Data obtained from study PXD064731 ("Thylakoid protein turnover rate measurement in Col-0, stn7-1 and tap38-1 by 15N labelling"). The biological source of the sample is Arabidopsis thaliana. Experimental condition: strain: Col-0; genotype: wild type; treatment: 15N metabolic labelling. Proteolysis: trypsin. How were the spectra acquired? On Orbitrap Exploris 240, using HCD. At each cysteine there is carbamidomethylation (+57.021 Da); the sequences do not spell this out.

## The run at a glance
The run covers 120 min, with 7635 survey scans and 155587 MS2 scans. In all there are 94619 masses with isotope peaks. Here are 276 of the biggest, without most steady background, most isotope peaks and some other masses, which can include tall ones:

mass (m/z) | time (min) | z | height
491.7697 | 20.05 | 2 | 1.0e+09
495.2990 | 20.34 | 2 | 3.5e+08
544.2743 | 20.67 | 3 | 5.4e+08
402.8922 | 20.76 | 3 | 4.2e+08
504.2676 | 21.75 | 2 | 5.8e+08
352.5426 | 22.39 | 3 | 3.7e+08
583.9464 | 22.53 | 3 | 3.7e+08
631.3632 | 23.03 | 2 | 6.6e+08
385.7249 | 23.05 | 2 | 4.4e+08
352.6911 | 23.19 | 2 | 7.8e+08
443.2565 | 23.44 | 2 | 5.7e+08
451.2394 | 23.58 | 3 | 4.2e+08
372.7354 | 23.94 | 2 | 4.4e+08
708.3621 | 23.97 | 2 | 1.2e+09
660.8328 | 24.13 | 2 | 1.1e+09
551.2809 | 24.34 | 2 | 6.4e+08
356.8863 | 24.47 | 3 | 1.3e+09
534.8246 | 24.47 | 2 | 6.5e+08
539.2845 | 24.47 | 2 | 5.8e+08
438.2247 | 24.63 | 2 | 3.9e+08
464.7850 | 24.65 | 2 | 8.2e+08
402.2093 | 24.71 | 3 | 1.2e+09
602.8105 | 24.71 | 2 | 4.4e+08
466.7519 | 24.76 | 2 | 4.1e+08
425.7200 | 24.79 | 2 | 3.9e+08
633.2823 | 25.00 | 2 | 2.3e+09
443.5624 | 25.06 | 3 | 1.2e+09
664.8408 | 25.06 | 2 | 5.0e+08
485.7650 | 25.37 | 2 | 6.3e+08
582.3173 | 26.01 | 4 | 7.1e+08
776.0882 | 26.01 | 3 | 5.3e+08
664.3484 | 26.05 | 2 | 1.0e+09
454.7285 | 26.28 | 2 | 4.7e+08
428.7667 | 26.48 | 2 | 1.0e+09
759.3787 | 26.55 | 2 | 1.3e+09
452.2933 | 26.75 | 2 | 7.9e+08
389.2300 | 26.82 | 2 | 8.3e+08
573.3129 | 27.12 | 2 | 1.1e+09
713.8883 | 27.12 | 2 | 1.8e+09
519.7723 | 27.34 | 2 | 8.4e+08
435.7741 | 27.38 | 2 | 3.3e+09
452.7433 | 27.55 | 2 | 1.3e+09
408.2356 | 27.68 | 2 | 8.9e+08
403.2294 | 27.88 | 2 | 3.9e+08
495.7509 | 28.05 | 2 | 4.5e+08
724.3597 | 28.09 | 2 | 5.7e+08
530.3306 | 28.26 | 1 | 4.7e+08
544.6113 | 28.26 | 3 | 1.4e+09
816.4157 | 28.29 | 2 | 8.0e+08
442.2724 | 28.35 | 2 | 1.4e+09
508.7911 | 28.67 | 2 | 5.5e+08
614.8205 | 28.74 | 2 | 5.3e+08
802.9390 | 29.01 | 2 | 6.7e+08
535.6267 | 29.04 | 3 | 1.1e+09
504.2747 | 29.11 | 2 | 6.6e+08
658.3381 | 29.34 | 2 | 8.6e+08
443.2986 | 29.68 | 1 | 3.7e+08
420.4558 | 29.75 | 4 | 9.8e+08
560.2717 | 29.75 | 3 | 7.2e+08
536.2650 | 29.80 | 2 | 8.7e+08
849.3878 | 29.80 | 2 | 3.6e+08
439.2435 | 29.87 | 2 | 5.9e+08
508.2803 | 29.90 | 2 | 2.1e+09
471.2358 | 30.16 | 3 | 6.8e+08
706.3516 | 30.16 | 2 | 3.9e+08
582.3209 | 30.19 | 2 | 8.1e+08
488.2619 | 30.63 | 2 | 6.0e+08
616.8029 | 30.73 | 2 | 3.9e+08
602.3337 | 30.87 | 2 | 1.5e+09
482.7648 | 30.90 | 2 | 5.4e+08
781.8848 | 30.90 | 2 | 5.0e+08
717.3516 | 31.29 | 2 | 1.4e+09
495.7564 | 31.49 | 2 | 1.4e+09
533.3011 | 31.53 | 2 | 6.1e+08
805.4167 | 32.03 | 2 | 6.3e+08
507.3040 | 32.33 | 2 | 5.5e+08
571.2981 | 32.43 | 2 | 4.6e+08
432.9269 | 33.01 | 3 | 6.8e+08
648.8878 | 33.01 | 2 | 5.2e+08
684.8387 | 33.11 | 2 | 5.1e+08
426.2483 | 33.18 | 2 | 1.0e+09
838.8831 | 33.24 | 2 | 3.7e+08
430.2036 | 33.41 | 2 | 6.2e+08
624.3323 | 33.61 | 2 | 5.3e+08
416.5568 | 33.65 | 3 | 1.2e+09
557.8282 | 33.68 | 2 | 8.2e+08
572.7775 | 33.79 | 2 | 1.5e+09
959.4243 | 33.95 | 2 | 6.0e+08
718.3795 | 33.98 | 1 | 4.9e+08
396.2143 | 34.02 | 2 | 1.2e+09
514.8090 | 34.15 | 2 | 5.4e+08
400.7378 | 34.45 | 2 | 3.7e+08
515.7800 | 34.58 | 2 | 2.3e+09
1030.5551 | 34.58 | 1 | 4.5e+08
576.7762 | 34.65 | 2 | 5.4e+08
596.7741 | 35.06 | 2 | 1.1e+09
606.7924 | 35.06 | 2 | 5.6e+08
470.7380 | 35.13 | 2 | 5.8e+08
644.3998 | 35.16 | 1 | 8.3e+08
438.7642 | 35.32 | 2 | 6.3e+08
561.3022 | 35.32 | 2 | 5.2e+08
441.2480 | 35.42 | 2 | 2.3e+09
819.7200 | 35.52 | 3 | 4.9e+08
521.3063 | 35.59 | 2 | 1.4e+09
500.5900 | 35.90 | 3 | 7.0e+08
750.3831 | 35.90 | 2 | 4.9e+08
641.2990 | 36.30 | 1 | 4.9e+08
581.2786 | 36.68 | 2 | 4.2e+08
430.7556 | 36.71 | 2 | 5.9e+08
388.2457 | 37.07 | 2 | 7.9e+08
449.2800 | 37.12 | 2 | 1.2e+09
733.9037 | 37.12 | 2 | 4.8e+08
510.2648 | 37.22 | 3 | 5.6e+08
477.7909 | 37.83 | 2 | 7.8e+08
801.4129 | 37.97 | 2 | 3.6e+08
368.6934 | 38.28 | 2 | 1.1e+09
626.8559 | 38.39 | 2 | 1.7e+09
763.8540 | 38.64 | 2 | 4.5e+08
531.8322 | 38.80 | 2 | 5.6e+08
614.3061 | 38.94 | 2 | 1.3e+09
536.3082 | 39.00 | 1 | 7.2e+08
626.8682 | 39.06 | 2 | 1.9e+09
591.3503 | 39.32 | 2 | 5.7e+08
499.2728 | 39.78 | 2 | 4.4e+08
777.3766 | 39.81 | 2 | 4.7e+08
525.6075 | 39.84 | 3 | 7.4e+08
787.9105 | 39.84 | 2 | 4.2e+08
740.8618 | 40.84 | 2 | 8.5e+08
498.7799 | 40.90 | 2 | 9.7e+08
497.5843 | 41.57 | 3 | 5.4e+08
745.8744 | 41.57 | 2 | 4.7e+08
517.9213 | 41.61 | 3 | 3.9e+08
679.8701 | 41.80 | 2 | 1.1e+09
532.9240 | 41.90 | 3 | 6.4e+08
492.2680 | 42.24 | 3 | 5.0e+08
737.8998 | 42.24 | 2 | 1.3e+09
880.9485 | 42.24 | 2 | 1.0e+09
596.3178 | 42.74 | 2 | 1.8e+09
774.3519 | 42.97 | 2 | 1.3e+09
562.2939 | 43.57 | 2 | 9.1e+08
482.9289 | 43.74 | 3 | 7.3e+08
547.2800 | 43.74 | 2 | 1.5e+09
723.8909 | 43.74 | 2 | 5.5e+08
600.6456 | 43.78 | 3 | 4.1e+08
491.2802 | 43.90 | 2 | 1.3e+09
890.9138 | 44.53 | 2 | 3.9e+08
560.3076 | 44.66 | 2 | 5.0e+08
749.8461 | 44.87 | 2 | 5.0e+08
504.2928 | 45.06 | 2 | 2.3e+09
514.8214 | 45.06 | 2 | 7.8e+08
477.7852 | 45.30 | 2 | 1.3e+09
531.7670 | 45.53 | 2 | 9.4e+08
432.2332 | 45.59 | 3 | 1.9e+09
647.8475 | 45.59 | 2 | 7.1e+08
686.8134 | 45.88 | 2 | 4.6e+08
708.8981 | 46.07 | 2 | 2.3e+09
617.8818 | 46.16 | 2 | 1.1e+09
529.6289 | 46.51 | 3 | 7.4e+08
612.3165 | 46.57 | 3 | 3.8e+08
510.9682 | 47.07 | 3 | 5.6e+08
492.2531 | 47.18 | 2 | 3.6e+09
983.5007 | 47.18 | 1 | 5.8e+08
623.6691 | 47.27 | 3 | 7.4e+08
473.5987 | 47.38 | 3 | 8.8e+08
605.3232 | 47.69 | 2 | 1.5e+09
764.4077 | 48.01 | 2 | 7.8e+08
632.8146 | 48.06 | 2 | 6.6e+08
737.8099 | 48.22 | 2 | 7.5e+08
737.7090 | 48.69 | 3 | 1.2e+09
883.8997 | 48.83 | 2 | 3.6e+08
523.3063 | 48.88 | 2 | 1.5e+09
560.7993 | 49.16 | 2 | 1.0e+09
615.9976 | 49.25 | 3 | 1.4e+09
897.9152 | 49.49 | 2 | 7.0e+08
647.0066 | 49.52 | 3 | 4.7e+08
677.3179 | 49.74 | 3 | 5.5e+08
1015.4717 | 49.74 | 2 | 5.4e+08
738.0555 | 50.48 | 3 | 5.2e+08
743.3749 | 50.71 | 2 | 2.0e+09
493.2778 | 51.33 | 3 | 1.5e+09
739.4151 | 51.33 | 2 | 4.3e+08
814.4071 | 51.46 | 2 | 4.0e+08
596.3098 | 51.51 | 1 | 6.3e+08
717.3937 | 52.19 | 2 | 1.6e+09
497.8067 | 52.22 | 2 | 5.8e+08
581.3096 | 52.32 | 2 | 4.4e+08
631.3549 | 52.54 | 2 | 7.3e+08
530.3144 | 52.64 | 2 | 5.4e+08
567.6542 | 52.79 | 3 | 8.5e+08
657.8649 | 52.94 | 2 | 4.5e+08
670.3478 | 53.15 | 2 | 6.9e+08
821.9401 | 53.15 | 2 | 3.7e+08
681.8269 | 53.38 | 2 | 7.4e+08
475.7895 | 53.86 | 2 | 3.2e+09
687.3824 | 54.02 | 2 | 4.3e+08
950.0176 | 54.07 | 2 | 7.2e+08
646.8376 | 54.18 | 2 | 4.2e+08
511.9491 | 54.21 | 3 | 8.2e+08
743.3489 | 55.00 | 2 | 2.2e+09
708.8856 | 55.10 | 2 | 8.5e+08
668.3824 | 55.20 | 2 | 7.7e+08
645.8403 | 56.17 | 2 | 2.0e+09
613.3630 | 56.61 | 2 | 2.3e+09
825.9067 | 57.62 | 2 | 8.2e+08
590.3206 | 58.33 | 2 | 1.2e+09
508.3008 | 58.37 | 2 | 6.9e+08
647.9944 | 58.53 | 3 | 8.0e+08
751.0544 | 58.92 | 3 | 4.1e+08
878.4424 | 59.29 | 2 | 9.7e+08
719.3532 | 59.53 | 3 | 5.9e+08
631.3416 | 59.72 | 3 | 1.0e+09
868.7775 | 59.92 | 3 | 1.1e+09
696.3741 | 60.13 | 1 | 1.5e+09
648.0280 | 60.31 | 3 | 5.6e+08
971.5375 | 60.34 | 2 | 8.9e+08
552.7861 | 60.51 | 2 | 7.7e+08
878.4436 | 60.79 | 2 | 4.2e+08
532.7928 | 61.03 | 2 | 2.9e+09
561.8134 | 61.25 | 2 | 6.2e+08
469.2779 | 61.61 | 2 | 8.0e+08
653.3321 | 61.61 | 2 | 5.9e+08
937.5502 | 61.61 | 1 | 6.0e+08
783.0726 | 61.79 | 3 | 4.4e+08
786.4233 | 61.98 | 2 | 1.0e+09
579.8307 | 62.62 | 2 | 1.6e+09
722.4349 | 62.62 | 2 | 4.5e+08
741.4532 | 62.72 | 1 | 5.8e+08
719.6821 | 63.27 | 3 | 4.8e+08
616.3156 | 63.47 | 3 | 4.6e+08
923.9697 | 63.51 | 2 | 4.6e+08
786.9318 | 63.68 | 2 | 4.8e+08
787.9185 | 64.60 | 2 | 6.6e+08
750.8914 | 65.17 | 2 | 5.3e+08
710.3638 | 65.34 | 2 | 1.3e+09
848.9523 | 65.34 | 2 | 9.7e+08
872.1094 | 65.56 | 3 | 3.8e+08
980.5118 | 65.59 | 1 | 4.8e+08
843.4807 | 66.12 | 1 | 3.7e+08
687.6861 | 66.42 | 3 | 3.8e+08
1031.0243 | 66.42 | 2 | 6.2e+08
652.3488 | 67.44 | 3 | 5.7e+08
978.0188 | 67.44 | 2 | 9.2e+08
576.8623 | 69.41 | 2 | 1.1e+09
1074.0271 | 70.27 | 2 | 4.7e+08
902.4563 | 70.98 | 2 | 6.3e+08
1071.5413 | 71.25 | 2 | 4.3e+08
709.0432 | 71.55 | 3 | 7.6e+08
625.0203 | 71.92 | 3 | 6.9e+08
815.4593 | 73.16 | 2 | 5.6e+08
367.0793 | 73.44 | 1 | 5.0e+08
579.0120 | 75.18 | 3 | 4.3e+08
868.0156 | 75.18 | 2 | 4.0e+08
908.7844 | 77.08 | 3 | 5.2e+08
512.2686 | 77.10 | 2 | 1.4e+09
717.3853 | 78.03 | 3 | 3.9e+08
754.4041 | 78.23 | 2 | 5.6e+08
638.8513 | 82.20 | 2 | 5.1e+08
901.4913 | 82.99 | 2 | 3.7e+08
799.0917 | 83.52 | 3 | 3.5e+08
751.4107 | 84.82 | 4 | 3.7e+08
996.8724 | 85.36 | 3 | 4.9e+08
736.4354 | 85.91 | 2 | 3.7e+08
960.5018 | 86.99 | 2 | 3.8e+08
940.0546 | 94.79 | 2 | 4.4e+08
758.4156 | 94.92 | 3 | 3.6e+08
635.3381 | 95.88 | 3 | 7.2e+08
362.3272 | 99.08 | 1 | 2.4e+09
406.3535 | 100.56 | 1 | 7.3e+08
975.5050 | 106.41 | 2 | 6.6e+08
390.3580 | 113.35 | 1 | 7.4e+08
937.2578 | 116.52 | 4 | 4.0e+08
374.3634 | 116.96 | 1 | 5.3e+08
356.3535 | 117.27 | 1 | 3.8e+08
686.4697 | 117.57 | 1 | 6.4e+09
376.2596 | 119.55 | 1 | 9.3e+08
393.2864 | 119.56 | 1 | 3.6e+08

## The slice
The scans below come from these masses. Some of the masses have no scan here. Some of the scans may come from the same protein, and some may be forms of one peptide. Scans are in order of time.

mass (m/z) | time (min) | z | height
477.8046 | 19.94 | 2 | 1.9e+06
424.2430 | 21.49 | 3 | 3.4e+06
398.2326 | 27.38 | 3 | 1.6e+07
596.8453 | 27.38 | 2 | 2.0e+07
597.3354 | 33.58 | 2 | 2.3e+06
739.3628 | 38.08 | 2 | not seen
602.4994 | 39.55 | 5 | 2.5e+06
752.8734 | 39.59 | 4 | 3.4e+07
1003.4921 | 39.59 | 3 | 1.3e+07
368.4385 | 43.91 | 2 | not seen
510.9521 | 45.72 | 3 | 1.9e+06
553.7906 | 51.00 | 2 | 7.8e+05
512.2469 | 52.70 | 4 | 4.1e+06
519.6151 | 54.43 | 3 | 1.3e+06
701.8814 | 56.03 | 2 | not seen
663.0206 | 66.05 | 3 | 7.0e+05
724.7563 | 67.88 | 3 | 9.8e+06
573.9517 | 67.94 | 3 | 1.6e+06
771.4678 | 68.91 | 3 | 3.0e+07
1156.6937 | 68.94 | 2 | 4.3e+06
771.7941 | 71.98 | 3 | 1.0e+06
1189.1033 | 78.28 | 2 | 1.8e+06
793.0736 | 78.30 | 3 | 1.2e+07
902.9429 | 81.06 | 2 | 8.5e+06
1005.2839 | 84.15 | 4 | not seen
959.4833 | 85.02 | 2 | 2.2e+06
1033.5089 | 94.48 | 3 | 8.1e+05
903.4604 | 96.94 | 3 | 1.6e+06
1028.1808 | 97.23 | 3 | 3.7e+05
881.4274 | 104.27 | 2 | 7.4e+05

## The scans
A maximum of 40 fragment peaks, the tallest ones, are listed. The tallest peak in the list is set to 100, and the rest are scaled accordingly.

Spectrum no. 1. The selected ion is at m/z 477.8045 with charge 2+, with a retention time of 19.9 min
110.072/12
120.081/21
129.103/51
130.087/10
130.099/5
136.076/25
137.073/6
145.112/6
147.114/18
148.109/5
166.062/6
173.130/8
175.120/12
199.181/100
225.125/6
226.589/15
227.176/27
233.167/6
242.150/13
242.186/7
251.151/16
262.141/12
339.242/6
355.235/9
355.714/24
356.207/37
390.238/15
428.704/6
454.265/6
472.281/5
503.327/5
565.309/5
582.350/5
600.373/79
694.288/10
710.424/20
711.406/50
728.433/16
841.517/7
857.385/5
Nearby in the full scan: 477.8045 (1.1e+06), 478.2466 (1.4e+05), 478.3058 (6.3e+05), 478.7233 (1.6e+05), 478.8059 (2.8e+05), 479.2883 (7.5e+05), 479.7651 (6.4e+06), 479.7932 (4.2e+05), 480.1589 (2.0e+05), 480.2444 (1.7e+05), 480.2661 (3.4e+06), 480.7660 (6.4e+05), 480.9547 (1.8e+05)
Fragment annotation: 129.10 is y1-H2O+, 130.09 is y1-NH3+, 147.11 is y1+, 199.18 is a2+, 227.18 is b2+, 242.15 is int IQ, 242.19 is int LK, 262.14 is y2+, 339.24 is int PLK, 355.24 is b3+, 355.71 is y6-H2O++, 356.21 is y6-NH3++, 390.24 is y3+, 454.27 is int PLKD, 600.37 is y5+, 710.42 is y6-H2O+, 711.41 is y6-NH3+, 728.43 is y6+, 841.52 is y7+
Ranking:
1. LIQPLKDK - 99%
Source protein: L-ascorbate peroxidase T, chloroplastic (APXT, Q42593)

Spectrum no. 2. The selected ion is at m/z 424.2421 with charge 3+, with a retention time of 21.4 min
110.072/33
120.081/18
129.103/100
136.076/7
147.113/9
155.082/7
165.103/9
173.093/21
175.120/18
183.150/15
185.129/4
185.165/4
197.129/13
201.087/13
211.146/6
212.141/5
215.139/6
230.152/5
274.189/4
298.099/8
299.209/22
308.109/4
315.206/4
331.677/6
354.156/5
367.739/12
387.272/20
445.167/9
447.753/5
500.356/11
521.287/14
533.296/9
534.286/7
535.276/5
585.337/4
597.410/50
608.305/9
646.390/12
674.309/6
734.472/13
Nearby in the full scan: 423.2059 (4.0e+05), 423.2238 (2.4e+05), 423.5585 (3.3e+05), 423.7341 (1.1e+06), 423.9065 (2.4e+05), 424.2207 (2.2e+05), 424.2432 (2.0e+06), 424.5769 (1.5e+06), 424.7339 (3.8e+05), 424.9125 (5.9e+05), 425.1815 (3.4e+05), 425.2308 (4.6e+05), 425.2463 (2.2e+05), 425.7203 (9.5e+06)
Fragment annotation: 110.07 is imm H, 120.08 is imm F, 175.12 is y1+, 183.15 is int PI-CO, 211.15 is int PI, 212.14 is b2-H2O+, 230.15 is b2+, 274.19 is y2+, 298.10 is int CH, 299.21 is y5++, 308.11 is int FC, 367.74 is y6++, 387.27 is y3+, 445.17 is int FCH, 447.75 is y7++, 500.36 is y4+, 521.29 is y8++, 585.34 is y9++, 597.41 is y5+, 674.31 is b5+, 734.47 is y6+
Ranking:
1. TKFCHPILVR - 99%
Source protein: L-ascorbate peroxidase T, chloroplastic (APXT, Q42593) (or a close relative)

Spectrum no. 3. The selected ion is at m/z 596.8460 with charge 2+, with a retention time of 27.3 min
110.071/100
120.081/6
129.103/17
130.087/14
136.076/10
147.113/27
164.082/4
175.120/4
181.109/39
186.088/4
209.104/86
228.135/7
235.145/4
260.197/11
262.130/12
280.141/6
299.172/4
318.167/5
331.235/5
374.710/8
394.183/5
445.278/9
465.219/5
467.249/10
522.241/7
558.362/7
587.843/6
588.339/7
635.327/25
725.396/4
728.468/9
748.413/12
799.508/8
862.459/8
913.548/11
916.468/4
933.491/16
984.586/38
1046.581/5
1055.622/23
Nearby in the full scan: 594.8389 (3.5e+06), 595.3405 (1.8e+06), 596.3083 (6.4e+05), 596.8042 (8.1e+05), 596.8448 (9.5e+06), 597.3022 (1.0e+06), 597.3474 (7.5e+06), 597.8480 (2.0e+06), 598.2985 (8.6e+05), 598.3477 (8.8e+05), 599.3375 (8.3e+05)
Fragment annotation: 110.07 is imm H, 129.10 is y1-H2O+, 130.09 is y1-NH3+, 147.11 is y1+, 181.11 is a2+, 186.09 is int AN, 209.10 is b2+, 228.14 is int LN, 260.20 is y2+, 262.13 is b3-H2O+, 280.14 is b3+, 299.17 is int LNA, 318.17 is b7++, 331.24 is y3+, 374.71 is b8++, 394.18 is b4+, 445.28 is y4+, 465.22 is b5+, 467.25 is b10++, 522.24 is b6+, 558.36 is y5+, 587.84 is p-H2O++, 635.33 is b7+, 728.47 is y7+, 748.41 is b8+, 799.51 is y8+, 862.46 is b9+, 913.55 is y9+, 916.47 is b10-NH3+, 933.49 is b10+, 984.59 is y10+, 1046.58 is b11+, 1055.62 is y11+
Ranking:
1. HAANAGLLNALK - 99%
Source protein: L-ascorbate peroxidase T, chloroplastic (APXT, Q42593)

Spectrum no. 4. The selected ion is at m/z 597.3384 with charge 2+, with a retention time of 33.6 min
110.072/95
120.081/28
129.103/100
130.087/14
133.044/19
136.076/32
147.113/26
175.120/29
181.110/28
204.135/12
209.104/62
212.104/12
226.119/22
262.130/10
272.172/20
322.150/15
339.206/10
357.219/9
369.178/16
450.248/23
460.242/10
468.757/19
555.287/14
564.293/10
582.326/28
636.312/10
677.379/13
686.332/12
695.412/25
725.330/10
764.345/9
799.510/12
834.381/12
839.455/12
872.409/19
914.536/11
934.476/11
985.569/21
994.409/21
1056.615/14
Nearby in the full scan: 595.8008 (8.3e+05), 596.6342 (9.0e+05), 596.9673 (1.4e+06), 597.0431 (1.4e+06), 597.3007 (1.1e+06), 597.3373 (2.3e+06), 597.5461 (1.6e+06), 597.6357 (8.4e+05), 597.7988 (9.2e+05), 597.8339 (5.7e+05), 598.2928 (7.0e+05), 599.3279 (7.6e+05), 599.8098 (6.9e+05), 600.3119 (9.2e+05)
Against scan 3, the neutral mass is about 0.98 Da heavier. The peaks in common include scan 3's b2+, y1+ and y8+. Moved by the same mass: that scan's b7+ to 636.31, b10+ to 934.48, y9+ to 914.54, y10+ to 985.57, y11+ to 1056.62.
Fragment annotation: 110.07 is imm H, 129.10 is y1-H2O+, 130.09 is y1-NH3+, 147.11 is y1+, 181.11 is a2+, 209.10 is b2+, 262.13 is b3-H2O+, 636.31 is b7+, 799.51 is y8+, 914.54 is y9+, 934.48 is b10+, 985.57 is y10+, 1056.62 is y11+
Ranking:
1. HAAN(+0.98)AGLLNALK - 98%
Source protein: L-ascorbate peroxidase T, chloroplastic (APXT, Q42593)

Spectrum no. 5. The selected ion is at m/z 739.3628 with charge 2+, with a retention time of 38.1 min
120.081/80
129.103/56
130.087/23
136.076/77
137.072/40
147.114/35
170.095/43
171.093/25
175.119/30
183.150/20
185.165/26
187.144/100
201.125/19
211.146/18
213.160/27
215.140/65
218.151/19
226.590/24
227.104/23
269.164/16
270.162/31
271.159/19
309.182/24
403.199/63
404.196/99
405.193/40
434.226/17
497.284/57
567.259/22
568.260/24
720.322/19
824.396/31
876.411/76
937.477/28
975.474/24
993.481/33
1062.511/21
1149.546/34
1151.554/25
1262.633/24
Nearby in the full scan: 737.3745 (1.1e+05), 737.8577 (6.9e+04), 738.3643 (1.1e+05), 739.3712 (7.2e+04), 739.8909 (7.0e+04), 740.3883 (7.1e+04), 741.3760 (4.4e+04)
Fragment annotation: 120.08 is imm F, 175.12 is y1+, 824.40 is y8+, 937.48 is y9+, 975.47 is b9+
Ranking:
1. SNPELLFSSGSSPR - 70%
2. RESFSFRNCFK - 10%
3. other - 20%
Source protein: Uncharacterized protein F28P10.50 (F28P10.50, Q9SV45), if the peptide is right

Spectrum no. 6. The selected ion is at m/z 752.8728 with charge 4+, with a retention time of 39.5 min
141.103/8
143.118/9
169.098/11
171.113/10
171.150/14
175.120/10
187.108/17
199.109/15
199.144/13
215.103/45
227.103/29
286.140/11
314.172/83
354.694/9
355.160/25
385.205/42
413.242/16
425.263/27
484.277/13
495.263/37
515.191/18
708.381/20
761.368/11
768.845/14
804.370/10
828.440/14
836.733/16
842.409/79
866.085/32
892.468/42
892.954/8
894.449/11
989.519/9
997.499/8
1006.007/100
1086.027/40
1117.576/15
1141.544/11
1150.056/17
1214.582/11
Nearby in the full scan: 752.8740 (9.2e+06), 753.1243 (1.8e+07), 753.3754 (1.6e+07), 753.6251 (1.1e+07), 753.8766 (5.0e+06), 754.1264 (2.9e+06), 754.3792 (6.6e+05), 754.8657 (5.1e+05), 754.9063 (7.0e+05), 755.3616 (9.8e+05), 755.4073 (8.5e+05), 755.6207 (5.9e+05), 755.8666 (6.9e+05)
Fragment annotation: 141.10 is int AP-CO, 143.12 is int VA-CO, 169.10 is int AP, 171.11 is int VA, 171.15 is int VV-CO, 175.12 is y1+, 187.11 is a2+, 199.11 is int PE-CO, 199.14 is int VV, 215.10 is b2+, 227.10 is int PE, 314.17 is b3+, 354.69 is y6++, 355.16 is int PEQ, 413.24 is b4+, 425.26 is y3+, 484.28 is b5+, 495.26 is y9++, 515.19 is int PEQC, 708.38 is y6+, 828.44 is y16++, 842.41 is y23+++, 866.09 is y24+++, 892.47 is y8+, 892.95 is y17++, 989.52 is y9+, 997.50 is y19-NH3++, 1006.01 is y19++, 1086.03 is y20++, 1117.58 is y11+, 1141.54 is y21-NH3++, 1150.06 is y21++, 1214.58 is y22++
Ranking:
1. VDVVAPEQCPEEGRLPDAGPPSPADHLR - 99%
Source protein: L-ascorbate peroxidase T, chloroplastic (APXT, Q42593)

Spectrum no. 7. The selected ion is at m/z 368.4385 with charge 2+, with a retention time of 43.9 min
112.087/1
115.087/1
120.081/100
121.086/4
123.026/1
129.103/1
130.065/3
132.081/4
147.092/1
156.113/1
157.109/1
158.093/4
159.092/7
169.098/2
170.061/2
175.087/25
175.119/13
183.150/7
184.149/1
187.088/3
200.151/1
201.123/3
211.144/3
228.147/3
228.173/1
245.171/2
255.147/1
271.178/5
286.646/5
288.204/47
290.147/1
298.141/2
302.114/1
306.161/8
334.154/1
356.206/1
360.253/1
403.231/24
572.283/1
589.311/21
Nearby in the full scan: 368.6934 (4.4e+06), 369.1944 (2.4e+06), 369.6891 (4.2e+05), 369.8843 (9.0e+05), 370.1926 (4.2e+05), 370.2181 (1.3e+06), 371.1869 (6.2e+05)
Fragment annotation: no ion series assigned
Ranking: unidentified

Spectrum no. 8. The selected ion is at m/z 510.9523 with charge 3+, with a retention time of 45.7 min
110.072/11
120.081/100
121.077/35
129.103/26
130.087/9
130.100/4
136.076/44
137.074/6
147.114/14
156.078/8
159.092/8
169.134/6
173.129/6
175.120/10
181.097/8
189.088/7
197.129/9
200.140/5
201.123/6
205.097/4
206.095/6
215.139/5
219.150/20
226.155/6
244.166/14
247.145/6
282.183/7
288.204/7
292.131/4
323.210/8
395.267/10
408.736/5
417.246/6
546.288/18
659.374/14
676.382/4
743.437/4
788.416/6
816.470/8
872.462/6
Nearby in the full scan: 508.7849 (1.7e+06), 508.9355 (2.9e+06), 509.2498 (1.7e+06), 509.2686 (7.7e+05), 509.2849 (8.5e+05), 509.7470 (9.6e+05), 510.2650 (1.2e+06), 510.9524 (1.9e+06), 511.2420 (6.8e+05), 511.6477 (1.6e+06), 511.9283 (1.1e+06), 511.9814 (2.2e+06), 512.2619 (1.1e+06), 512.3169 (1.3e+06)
Fragment annotation: 175.12 is y1+, 288.20 is y2+, 417.25 is y3+, 546.29 is y4+, 659.37 is y5+, 743.44 is b7+, 788.42 is y6+
Ranking:
1. KIESLTAEIEELR - 90%
Source protein: Peroxisomal and mitochondrial division factor 2 (PMD2, Q9SHJ6)

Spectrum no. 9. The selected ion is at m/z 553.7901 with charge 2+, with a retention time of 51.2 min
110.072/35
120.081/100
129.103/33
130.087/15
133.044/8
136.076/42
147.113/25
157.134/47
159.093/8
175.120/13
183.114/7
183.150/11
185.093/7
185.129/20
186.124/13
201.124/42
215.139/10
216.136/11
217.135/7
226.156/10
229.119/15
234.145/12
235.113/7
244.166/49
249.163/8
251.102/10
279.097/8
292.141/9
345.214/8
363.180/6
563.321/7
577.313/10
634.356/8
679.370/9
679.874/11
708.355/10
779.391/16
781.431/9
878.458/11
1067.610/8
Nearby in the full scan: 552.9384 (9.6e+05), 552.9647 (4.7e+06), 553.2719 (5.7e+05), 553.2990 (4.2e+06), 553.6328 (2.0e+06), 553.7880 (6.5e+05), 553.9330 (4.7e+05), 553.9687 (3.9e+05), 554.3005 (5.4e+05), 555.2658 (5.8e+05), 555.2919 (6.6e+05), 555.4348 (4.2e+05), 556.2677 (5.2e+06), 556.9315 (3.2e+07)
Fragment annotation: 120.08 is imm F, 175.12 is y1+, 201.12 is a2+, 229.12 is b2+, 577.31 is y5+, 708.36 is y6+, 779.39 is y7+, 878.46 is y8+
Ranking:
1. DIVAMSFAPR - 85%
2. other - 15%
Source protein: Probable methyltransferase PMT18 (At1g33170, Q9C884)

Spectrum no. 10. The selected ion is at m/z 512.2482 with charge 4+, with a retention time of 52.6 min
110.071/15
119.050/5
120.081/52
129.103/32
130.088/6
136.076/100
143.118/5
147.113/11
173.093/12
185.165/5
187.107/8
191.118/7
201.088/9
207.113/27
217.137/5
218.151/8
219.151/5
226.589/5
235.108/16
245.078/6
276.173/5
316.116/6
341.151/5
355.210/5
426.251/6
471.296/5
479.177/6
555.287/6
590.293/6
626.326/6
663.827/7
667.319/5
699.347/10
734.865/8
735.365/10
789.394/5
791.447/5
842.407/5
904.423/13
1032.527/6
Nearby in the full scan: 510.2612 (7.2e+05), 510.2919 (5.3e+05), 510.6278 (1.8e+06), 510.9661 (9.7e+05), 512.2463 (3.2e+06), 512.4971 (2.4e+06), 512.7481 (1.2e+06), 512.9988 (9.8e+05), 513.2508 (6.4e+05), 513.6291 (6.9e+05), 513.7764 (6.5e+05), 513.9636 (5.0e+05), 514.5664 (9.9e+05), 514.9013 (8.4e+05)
Fragment annotation: 110.07 is imm H, 120.08 is imm F, 129.10 is y1-H2O+, 130.09 is y1-NH3+, 136.08 is imm Y, 147.11 is y1+, 173.09 is int AE-CO, 201.09 is int AE, 207.11 is a2+, 218.15 is y2+, 235.11 is b2+, 245.08 is int ED, 276.17 is int FK, 316.12 is int AED, 355.21 is y3+, 426.25 is y4+, 479.18 is b4+, 555.29 is y5+, 590.29 is y10++, 626.33 is y6+, 663.83 is y11++, 699.35 is y12++, 734.87 is y13++, 735.37 is y13++ isotope, 789.39 is y7+, 904.42 is y8+, 1032.53 is y9+
Ranking:
1. YAEDVAAFFKDYAEAHAK - 99%
Source protein: L-ascorbate peroxidase T, chloroplastic (APXT, Q42593)

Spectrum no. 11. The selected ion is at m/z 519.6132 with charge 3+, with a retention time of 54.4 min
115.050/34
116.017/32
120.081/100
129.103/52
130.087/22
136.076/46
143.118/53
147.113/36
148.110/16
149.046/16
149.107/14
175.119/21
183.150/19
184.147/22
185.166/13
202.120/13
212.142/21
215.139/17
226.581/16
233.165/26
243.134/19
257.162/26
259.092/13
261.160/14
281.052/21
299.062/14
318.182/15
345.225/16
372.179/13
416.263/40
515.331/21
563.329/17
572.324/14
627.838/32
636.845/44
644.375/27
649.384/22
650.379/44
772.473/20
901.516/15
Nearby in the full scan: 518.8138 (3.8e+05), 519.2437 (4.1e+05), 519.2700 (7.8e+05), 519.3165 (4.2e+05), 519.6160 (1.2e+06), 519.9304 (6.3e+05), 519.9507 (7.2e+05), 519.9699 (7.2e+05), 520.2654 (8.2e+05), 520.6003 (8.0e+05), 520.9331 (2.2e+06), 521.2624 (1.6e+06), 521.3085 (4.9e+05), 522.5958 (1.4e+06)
Fragment annotation: 115.05 is b2+, 175.12 is y1+, 345.23 is y3+, 372.18 is int IEE, 416.26 is y4+, 515.33 is y5+, 572.32 is y10++, 627.84 is y11-H2O++, 636.85 is y11++, 644.38 is y6+, 772.47 is y7+, 901.52 is y8+
Ranking:
1. GGGIEELEKEVAGLR - 99%
Source protein: Peroxisomal and mitochondrial division factor 2 (PMD2, Q9SHJ6)

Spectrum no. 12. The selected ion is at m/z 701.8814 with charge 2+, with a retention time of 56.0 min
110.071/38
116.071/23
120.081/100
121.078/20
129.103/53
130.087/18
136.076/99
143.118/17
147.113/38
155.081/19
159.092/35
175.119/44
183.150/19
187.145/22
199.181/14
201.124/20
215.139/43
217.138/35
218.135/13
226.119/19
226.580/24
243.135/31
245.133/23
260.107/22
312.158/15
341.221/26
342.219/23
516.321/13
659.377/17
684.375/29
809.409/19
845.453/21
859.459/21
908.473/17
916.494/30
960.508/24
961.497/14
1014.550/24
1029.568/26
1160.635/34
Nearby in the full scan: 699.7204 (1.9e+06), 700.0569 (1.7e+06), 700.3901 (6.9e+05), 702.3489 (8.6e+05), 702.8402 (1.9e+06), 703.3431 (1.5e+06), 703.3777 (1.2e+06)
Fragment annotation: 175.12 is y1+, 215.14 is a2+, 243.14 is b2+, 312.16 is b3-H2O+, 659.38 is y5+, 859.46 is y7+, 960.51 is y8+, 1160.64 is y10+
Ranking:
1. IESLTAEIEELR - 90%
Source protein: Peroxisomal and mitochondrial division factor 2 (PMD2, Q9SHJ6)

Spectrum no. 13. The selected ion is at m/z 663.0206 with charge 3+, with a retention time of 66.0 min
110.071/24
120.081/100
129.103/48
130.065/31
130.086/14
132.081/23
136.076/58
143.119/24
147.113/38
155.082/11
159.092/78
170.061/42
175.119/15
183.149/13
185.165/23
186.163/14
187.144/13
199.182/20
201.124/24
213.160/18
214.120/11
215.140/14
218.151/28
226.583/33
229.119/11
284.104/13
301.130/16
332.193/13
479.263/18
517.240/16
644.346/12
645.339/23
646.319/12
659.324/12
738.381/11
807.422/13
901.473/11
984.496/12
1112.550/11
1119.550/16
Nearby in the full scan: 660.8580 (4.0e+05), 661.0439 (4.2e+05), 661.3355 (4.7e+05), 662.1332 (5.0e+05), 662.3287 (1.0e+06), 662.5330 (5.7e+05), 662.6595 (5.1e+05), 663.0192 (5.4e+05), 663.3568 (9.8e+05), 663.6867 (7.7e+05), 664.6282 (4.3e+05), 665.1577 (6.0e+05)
Fragment annotation: 110.07 is imm H, 120.08 is imm F, 129.10 is y1-H2O+, 130.09 is y1-NH3+, 147.11 is y1+, 159.09 is imm W, 201.12 is y2-NH3+, 214.12 is int GGV, 218.15 is y2+, 301.13 is b3+, 1119.55 is y10+
Ranking:
1. WGGVLLELSQFHSISDAK - 60%
2. other - 40%
Source protein: Mitochondrial import receptor subunit TOM20-3 (TOM20-3, P82874), if the peptide is right

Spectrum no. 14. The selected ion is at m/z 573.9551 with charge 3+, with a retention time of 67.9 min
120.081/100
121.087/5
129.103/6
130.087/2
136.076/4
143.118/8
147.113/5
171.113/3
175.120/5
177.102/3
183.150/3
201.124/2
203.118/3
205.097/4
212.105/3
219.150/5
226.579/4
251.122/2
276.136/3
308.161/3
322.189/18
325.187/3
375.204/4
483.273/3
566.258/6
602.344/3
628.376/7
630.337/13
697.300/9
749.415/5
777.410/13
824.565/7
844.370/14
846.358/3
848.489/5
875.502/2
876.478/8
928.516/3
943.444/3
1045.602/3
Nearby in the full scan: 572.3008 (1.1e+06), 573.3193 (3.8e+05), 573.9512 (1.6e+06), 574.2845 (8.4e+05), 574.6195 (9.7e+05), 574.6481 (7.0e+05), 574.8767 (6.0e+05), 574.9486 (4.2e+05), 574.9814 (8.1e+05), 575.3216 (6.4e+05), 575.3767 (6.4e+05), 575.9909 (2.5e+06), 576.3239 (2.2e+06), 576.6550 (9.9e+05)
Fragment annotation: 120.08 is imm F, 175.12 is y1+, 322.19 is y2+, 483.27 is b5+, 566.26 is y4+, 602.34 is a6+, 630.34 is b6+, 697.30 is y5+, 749.42 is a7+, 777.41 is b7+, 844.37 is y6+, 876.48 is b8+, 943.44 is y7+
Ranking:
1. RPASAFFVFMEDFR - 99%
Source protein: High mobility group B protein 2 (HMGB2, O49596)

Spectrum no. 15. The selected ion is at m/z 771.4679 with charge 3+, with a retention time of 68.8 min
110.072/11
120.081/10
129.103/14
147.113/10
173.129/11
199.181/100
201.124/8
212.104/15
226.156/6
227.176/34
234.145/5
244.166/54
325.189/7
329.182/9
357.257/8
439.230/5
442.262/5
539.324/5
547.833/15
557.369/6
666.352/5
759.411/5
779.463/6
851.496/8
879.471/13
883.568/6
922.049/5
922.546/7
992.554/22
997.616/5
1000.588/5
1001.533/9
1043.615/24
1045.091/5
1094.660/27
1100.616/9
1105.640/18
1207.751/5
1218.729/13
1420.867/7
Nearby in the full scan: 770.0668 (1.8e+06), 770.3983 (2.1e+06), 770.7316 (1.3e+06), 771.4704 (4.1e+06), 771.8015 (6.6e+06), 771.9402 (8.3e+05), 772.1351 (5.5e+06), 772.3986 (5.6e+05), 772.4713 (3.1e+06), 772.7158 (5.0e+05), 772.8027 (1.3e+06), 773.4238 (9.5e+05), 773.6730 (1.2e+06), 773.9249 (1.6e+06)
Fragment annotation: 110.07 is imm H, 129.10 is y1-H2O+, 147.11 is y1+, 173.13 is int LS-CO, 199.18 is a2+, 201.12 is int LS, 212.10 is int PN, 226.16 is y2-H2O+, 227.18 is b2+, 244.17 is y2+, 325.19 is int LPN, 357.26 is y3+, 439.23 is int PNIN, 539.32 is y10-NH3++, 547.83 is y10++, 779.46 is y15++, 883.57 is y8+, 922.05 is y18++, 922.55 is y18++ isotope, 997.62 is y9+, 1043.62 is y21++, 1094.66 is y10+, 1105.64 is b12+, 1207.75 is y11+, 1218.73 is b13+, 1420.87 is y14+
Ranking:
1. LLSGVTIAHGGVLPNINSVLLPK - 90%
Source protein: Probable histone H2A.7 (At5g59870, Q9FJE8)

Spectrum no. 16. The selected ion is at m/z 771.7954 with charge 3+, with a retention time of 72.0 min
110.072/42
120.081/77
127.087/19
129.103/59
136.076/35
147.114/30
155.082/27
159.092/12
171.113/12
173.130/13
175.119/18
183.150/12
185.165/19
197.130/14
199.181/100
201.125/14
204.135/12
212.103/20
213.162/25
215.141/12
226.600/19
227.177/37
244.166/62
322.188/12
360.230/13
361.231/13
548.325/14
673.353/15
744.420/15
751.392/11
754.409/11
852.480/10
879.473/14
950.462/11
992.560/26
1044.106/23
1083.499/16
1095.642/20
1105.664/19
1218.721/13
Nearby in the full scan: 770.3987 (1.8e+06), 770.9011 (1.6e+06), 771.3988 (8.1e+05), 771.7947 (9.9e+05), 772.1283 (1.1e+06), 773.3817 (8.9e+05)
Fragment annotation: 110.07 is imm H, 129.10 is y1-H2O+, 147.11 is y1+, 199.18 is a2+, 227.18 is b2+, 244.17 is y2+, 322.19 is int IAH, 548.33 is y10++, 1044.11 is y21++, 1095.64 is y10+, 1218.72 is b13+
Ranking:
1. LLSGVTIAHGGVLPN(+0.98)INSVLLPK - 35%
2. LLSGVTIAHGGVLPNIN(+0.98)SVLLPK - 20%
3. other - 45%
Source protein: Probable histone H2A.7 (At5g59870, Q9FJE8), if the peptide is right

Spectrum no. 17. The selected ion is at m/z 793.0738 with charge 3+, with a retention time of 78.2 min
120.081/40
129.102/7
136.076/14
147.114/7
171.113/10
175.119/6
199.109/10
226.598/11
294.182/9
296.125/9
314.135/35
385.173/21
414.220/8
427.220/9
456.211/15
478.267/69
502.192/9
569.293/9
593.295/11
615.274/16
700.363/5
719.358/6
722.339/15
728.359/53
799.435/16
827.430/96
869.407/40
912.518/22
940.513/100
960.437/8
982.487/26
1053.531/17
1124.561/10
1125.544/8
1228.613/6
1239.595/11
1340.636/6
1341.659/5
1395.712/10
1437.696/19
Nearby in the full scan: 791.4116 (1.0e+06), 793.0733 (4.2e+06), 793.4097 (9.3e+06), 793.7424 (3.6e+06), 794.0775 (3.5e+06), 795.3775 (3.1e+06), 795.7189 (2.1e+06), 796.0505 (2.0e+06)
Fragment annotation: 120.08 is imm F, 129.10 is y1-H2O+, 147.11 is y1+, 171.11 is int PT-CO, 199.11 is int PT, 294.18 is y2+, 296.13 is int PTD-H2O, 314.14 is int PTD, 385.17 is int PTDA, 414.22 is b7++, 427.22 is int LPTD, 456.21 is int PTDAA, 478.27 is y4+, 502.19 is b4+, 569.29 is int PTDAAL, 593.30 is y5+, 615.27 is b5+, 700.36 is a6+, 719.36 is y13++, 722.34 is y6+, 728.36 is b6+, 799.44 is a7+, 827.43 is b7+, 869.41 is y7+, 912.52 is a8+, 940.51 is b8+, 982.49 is y8+, 1053.53 is y9+, 1124.56 is y10+, 1239.60 is y11+, 1340.64 is y12+, 1395.71 is b13+, 1437.70 is y13+
Ranking:
1. RDDDLLVLPTDAALFEDPSFK - 99%
Source protein: L-ascorbate peroxidase T, chloroplastic (APXT, Q42593)

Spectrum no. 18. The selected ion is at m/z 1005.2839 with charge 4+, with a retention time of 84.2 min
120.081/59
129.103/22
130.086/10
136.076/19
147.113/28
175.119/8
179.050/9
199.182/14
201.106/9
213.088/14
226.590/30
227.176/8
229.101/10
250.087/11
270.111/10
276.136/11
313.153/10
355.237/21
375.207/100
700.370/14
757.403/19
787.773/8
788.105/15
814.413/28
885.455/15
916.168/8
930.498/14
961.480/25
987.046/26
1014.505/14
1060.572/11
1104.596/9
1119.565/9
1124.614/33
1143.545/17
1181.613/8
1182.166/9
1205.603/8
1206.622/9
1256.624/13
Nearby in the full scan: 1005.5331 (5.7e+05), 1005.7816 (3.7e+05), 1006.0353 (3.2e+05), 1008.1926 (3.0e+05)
Relative to scan 1, this peptide measures about 3063.51 Da heavier. Shared peaks include scan 1's b2+, b3+ and y1+.
Fragment annotation: 120.08 is imm F, 129.10 is y1-H2O+, 130.09 is y1-NH3+, 136.08 is imm Y, 147.11 is y1+, 199.18 is a2+, 201.11 is int PM-CO, 213.09 is int PD, 227.18 is b2+, 229.10 is int PM, 270.11 is int GPD, 276.14 is int FQ, 355.24 is b3+, 375.21 is y3+, 700.37 is y6+, 757.40 is y7+, 787.77 is b20+++, 788.11 is b20+++ isotope, 814.41 is y8+, 885.46 is y9+, 930.50 is b16++, 987.05 is b17++, 1014.51 is y10+, 1060.57 is b18++, 1124.61 is b19++, 1143.55 is y11+, 1256.62 is y12+
Ranking:
1. LIQPLKDKYPNISYADLFQLASATAIEEAGGPDIPMK - 90%
Source protein: L-ascorbate peroxidase T, chloroplastic (APXT, Q42593)

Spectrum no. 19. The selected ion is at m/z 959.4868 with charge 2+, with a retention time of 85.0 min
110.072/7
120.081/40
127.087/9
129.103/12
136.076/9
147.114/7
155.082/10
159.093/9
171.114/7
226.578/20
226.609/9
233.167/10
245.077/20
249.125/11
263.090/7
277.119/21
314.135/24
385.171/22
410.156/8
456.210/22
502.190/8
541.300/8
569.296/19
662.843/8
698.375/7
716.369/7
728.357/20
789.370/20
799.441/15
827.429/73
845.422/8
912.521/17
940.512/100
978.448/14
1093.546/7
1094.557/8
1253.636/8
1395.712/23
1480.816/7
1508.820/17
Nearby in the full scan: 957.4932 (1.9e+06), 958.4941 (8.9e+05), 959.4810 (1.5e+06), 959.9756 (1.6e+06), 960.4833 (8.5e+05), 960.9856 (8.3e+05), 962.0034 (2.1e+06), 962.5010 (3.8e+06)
Against scan 17, this peptide measures about 459.24 Da lighter. Shared peaks include that scan's b4+, b6+, b7+, b8+ and b13+. Moved by the same mass: scan 17's y6+ to 263.09 (y2+ here), y7+ to 410.16 (y3+ here), y13+ to 978.45 (y9+ here).
Fragment annotation: 120.08 is imm F, 245.08 is y2-H2O+, 249.13 is int FE-CO, 263.09 is y2+, 277.12 is int FE, 314.14 is int PTD, 385.17 is int PTDA, 410.16 is y3+, 456.21 is int PTDAA, 502.19 is b4+, 569.30 is int PTDAAL, 662.84 is b12++, 728.36 is b6+, 827.43 is b7+, 912.52 is a8+, 940.51 is b8+, 978.45 is y9+, 1253.64 is b11+, 1395.71 is b13+
Ranking:
1. RDDDLLVLPTDAALFED - 99%
Source protein: L-ascorbate peroxidase T, chloroplastic (APXT, Q42593)

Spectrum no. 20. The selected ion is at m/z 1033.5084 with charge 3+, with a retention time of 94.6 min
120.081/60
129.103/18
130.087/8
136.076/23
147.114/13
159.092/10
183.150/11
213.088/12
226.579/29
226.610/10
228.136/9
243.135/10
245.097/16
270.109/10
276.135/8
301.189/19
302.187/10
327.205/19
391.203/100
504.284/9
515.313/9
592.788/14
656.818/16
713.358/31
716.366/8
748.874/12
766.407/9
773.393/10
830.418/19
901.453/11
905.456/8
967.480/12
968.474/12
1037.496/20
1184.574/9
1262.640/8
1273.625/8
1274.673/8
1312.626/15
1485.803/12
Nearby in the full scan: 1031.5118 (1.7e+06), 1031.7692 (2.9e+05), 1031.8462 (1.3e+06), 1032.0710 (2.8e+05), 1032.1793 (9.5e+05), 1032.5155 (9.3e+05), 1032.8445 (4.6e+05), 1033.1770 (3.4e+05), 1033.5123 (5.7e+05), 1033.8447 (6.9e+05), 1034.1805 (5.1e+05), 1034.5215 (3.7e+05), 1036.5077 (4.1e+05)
Fragment annotation: 120.08 is imm F, 129.10 is y1-H2O+, 130.09 is y1-NH3+, 136.08 is imm Y, 147.11 is y1+, 213.09 is int PD, 228.14 is int NI, 243.14 is int IE, 245.10 is int PM(+15.99), 270.11 is int GPD, 276.14 is int FQ, 327.21 is y3-CH4SO+, 391.20 is y3+, 504.28 is y4+, 716.37 is y6+, 773.39 is y7+, 830.42 is y8+, 901.45 is y9+, 1037.50 is b9+, 1184.57 is b10+, 1262.64 is y24++, 1312.63 is b11+
Ranking:
1. YPNISYADLFQLASATAIEEAGGPDIPM(+15.99)K - 90%
Source protein: L-ascorbate peroxidase T, chloroplastic (APXT, Q42593)

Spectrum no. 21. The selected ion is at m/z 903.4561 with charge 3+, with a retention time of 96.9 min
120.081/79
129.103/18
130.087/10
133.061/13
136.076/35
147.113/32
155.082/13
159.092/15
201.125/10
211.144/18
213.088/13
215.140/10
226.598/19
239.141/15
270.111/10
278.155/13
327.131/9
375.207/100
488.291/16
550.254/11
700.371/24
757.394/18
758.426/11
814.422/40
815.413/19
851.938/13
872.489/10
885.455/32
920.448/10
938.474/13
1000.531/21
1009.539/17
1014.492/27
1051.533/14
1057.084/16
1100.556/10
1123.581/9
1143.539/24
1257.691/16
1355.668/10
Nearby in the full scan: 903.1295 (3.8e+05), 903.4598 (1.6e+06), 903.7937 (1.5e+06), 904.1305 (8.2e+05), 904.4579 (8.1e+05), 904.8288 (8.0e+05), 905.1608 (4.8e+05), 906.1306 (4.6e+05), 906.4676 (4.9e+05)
Against scan 18, this peptide measures about 1309.76 Da lighter. The peaks in common include scan 18's y1+, y3+, y6+, y7+, y8+, y9+, y10+ and y11+.
Fragment annotation: 120.08 is imm F, 129.10 is y1-H2O+, 130.09 is y1-NH3+, 136.08 is imm Y, 147.11 is y1+, 155.08 is int GP, 201.13 is b2+, 211.14 is int IP, 213.09 is int PD, 270.11 is int GPD, 278.16 is y2+, 327.13 is int GGPD, 375.21 is y3+, 488.29 is y4+, 550.25 is b5+, 700.37 is y6+, 757.39 is y7+, 814.42 is y8+, 885.46 is y9+, 920.45 is b8-H2O+, 938.47 is b8+, 1014.49 is y10+, 1143.54 is y11+
Ranking:
1. ISYADLFQLASATAIEEAGGPDIPMK - 99%
Source protein: L-ascorbate peroxidase T, chloroplastic (APXT, Q42593)

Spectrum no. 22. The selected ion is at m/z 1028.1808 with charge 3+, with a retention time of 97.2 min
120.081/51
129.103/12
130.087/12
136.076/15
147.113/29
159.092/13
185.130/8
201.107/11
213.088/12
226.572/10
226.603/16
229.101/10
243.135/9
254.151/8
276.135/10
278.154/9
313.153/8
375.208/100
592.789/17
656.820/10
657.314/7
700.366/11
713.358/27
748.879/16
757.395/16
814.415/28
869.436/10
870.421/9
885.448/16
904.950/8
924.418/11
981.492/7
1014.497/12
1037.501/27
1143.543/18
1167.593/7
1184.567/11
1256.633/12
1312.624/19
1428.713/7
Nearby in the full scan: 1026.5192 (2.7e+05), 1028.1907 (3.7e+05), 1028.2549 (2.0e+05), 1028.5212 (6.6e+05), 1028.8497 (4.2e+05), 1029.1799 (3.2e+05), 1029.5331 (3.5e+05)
Compared with scan 20, the neutral mass is about 15.98 Da lighter. Recurring here: scan 20's b9+, b10+, b11+ and y1+. Moved by the same mass: scan 20's y7+ to 757.40.
Fragment annotation: 120.08 is imm F, 129.10 is y1-H2O+, 130.09 is y1-NH3+, 136.08 is imm Y, 147.11 is y1+, 185.13 is int LA, 201.11 is int PM-CO, 213.09 is int PD, 229.10 is int PM, 243.14 is int IE, 276.14 is int FQ, 278.15 is y2+, 375.21 is y3+, 700.37 is y6+, 757.40 is y7+, 814.42 is y8+, 885.45 is y9+, 924.42 is b8+, 1014.50 is y10+, 1037.50 is b9+, 1143.54 is y11+, 1184.57 is b10+, 1256.63 is y12+, 1312.62 is b11+, 1428.71 is y14+
Ranking:
1. YPNISYADLFQLASATAIEEAGGPDIPMK - 99%
Source protein: L-ascorbate peroxidase T, chloroplastic (APXT, Q42593)

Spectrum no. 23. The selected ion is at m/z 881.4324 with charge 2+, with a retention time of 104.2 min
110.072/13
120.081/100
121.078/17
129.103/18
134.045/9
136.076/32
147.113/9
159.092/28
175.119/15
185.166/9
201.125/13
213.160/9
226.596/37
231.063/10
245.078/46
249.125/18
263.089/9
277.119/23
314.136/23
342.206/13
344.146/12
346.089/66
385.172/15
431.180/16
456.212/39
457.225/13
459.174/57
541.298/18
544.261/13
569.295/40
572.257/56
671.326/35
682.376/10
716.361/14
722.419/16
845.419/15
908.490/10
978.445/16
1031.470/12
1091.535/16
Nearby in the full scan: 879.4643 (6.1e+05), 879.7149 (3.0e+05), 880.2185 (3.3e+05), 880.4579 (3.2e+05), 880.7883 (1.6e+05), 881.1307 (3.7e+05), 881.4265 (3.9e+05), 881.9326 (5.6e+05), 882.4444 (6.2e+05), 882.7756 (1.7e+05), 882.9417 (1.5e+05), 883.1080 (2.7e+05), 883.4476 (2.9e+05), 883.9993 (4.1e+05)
Compared with scan 19, this peptide measures about 156.11 Da lighter. Shared peaks include scan 19's y2+ and y9+. Shifted by that mass: that scan's b4+ to 346.09 (b3+ here), b6+ to 572.26 (b5+ here), b7+ to 671.33 (b6+ here).
Fragment annotation: 120.08 is imm F, 134.05 is y1+, 185.17 is int LV-CO, 213.16 is int LV, 231.06 is b2+, 245.08 is y2-H2O+, 249.13 is int FE-CO, 263.09 is y2+, 277.12 is int FE, 314.14 is int PTD, 342.21 is int DLL, 344.15 is int DDL, 346.09 is b3+, 385.17 is int PTDA, 431.18 is a4+, 456.21 is int PTDAA, 459.17 is b4+, 544.26 is a5+, 569.30 is int PTDAAL, 572.26 is b5+, 671.33 is b6+, 978.45 is y9+, 1091.54 is y10+
Ranking:
1. DDDLLVLPTDAALFED - 99%
Source protein: L-ascorbate peroxidase T, chloroplastic (APXT, Q42593)

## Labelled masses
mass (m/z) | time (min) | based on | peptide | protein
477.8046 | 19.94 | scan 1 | LIQPLKDK | APXT
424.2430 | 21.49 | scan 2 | TKFCHPILVR | APXT (or a close relative)
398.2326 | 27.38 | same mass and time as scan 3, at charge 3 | HAANAGLLNALK | APXT
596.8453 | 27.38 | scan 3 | HAANAGLLNALK | APXT
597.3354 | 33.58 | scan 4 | HAAN(+0.98)AGLLNALK | APXT
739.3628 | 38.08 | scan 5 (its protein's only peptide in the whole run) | SNPELLFSSGSSPR (uncertain) | F28P10.50, if the peptide is right (rests on one peptide)
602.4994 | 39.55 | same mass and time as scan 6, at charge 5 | VDVVAPEQCPEEGRLPDAGPPSPADHLR | APXT
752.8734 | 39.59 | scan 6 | VDVVAPEQCPEEGRLPDAGPPSPADHLR | APXT
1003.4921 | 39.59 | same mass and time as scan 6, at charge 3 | VDVVAPEQCPEEGRLPDAGPPSPADHLR | APXT
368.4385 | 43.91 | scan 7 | unknown | -
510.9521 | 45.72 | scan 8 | KIESLTAEIEELR | PMD2
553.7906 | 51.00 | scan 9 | DIVAMSFAPR | At1g33170
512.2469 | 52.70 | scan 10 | YAEDVAAFFKDYAEAHAK | APXT
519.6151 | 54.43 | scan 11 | GGGIEELEKEVAGLR | PMD2
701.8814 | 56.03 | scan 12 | IESLTAEIEELR | PMD2
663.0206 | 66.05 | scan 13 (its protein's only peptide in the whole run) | WGGVLLELSQFHSISDAK (uncertain) | TOM20-3, if the peptide is right (rests on one peptide)
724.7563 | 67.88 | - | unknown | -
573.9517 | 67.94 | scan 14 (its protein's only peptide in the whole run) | RPASAFFVFMEDFR | HMGB2 (rests on one peptide)
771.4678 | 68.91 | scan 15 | LLSGVTIAHGGVLPNINSVLLPK | At5g59870
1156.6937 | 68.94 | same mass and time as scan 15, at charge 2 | LLSGVTIAHGGVLPNINSVLLPK | At5g59870
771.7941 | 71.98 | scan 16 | LLSGVTIAHGGVLPN(+0.98)INSVLLPK (only a guess) | At5g59870, if the peptide is right
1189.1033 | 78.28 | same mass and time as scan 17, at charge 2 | RDDDLLVLPTDAALFEDPSFK | APXT
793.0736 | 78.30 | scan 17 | RDDDLLVLPTDAALFEDPSFK | APXT
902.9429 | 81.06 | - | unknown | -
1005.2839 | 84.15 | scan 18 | LIQPLKDKYPNISYADLFQLASATAIEEAGGPDIPMK | APXT
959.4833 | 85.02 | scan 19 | RDDDLLVLPTDAALFED | APXT
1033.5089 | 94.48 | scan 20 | YPNISYADLFQLASATAIEEAGGPDIPM(+15.99)K | APXT
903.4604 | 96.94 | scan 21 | ISYADLFQLASATAIEEAGGPDIPMK | APXT
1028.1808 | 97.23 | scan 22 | YPNISYADLFQLASATAIEEAGGPDIPMK | APXT
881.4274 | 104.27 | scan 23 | DDDLLVLPTDAALFED | APXT

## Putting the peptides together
- Scans 1, 2, 3, 4, 6, 10, 17, 18, 19, 20, 21, 22 and 23: 11 peptides of L-ascorbate peroxidase T, chloroplastic (APXT, Q42593). These scans cover residues 99-108, 142-190, 194-221, 292-312 and 318-335 of its 426 residues. 1 of the peptides could also come from a close relative.
- Scans 8, 11 and 12: 3 peptides of Peroxisomal and mitochondrial division factor 2 (PMD2, Q9SHJ6). These scans cover residues 58-70 and 143-157 of its 323 residues.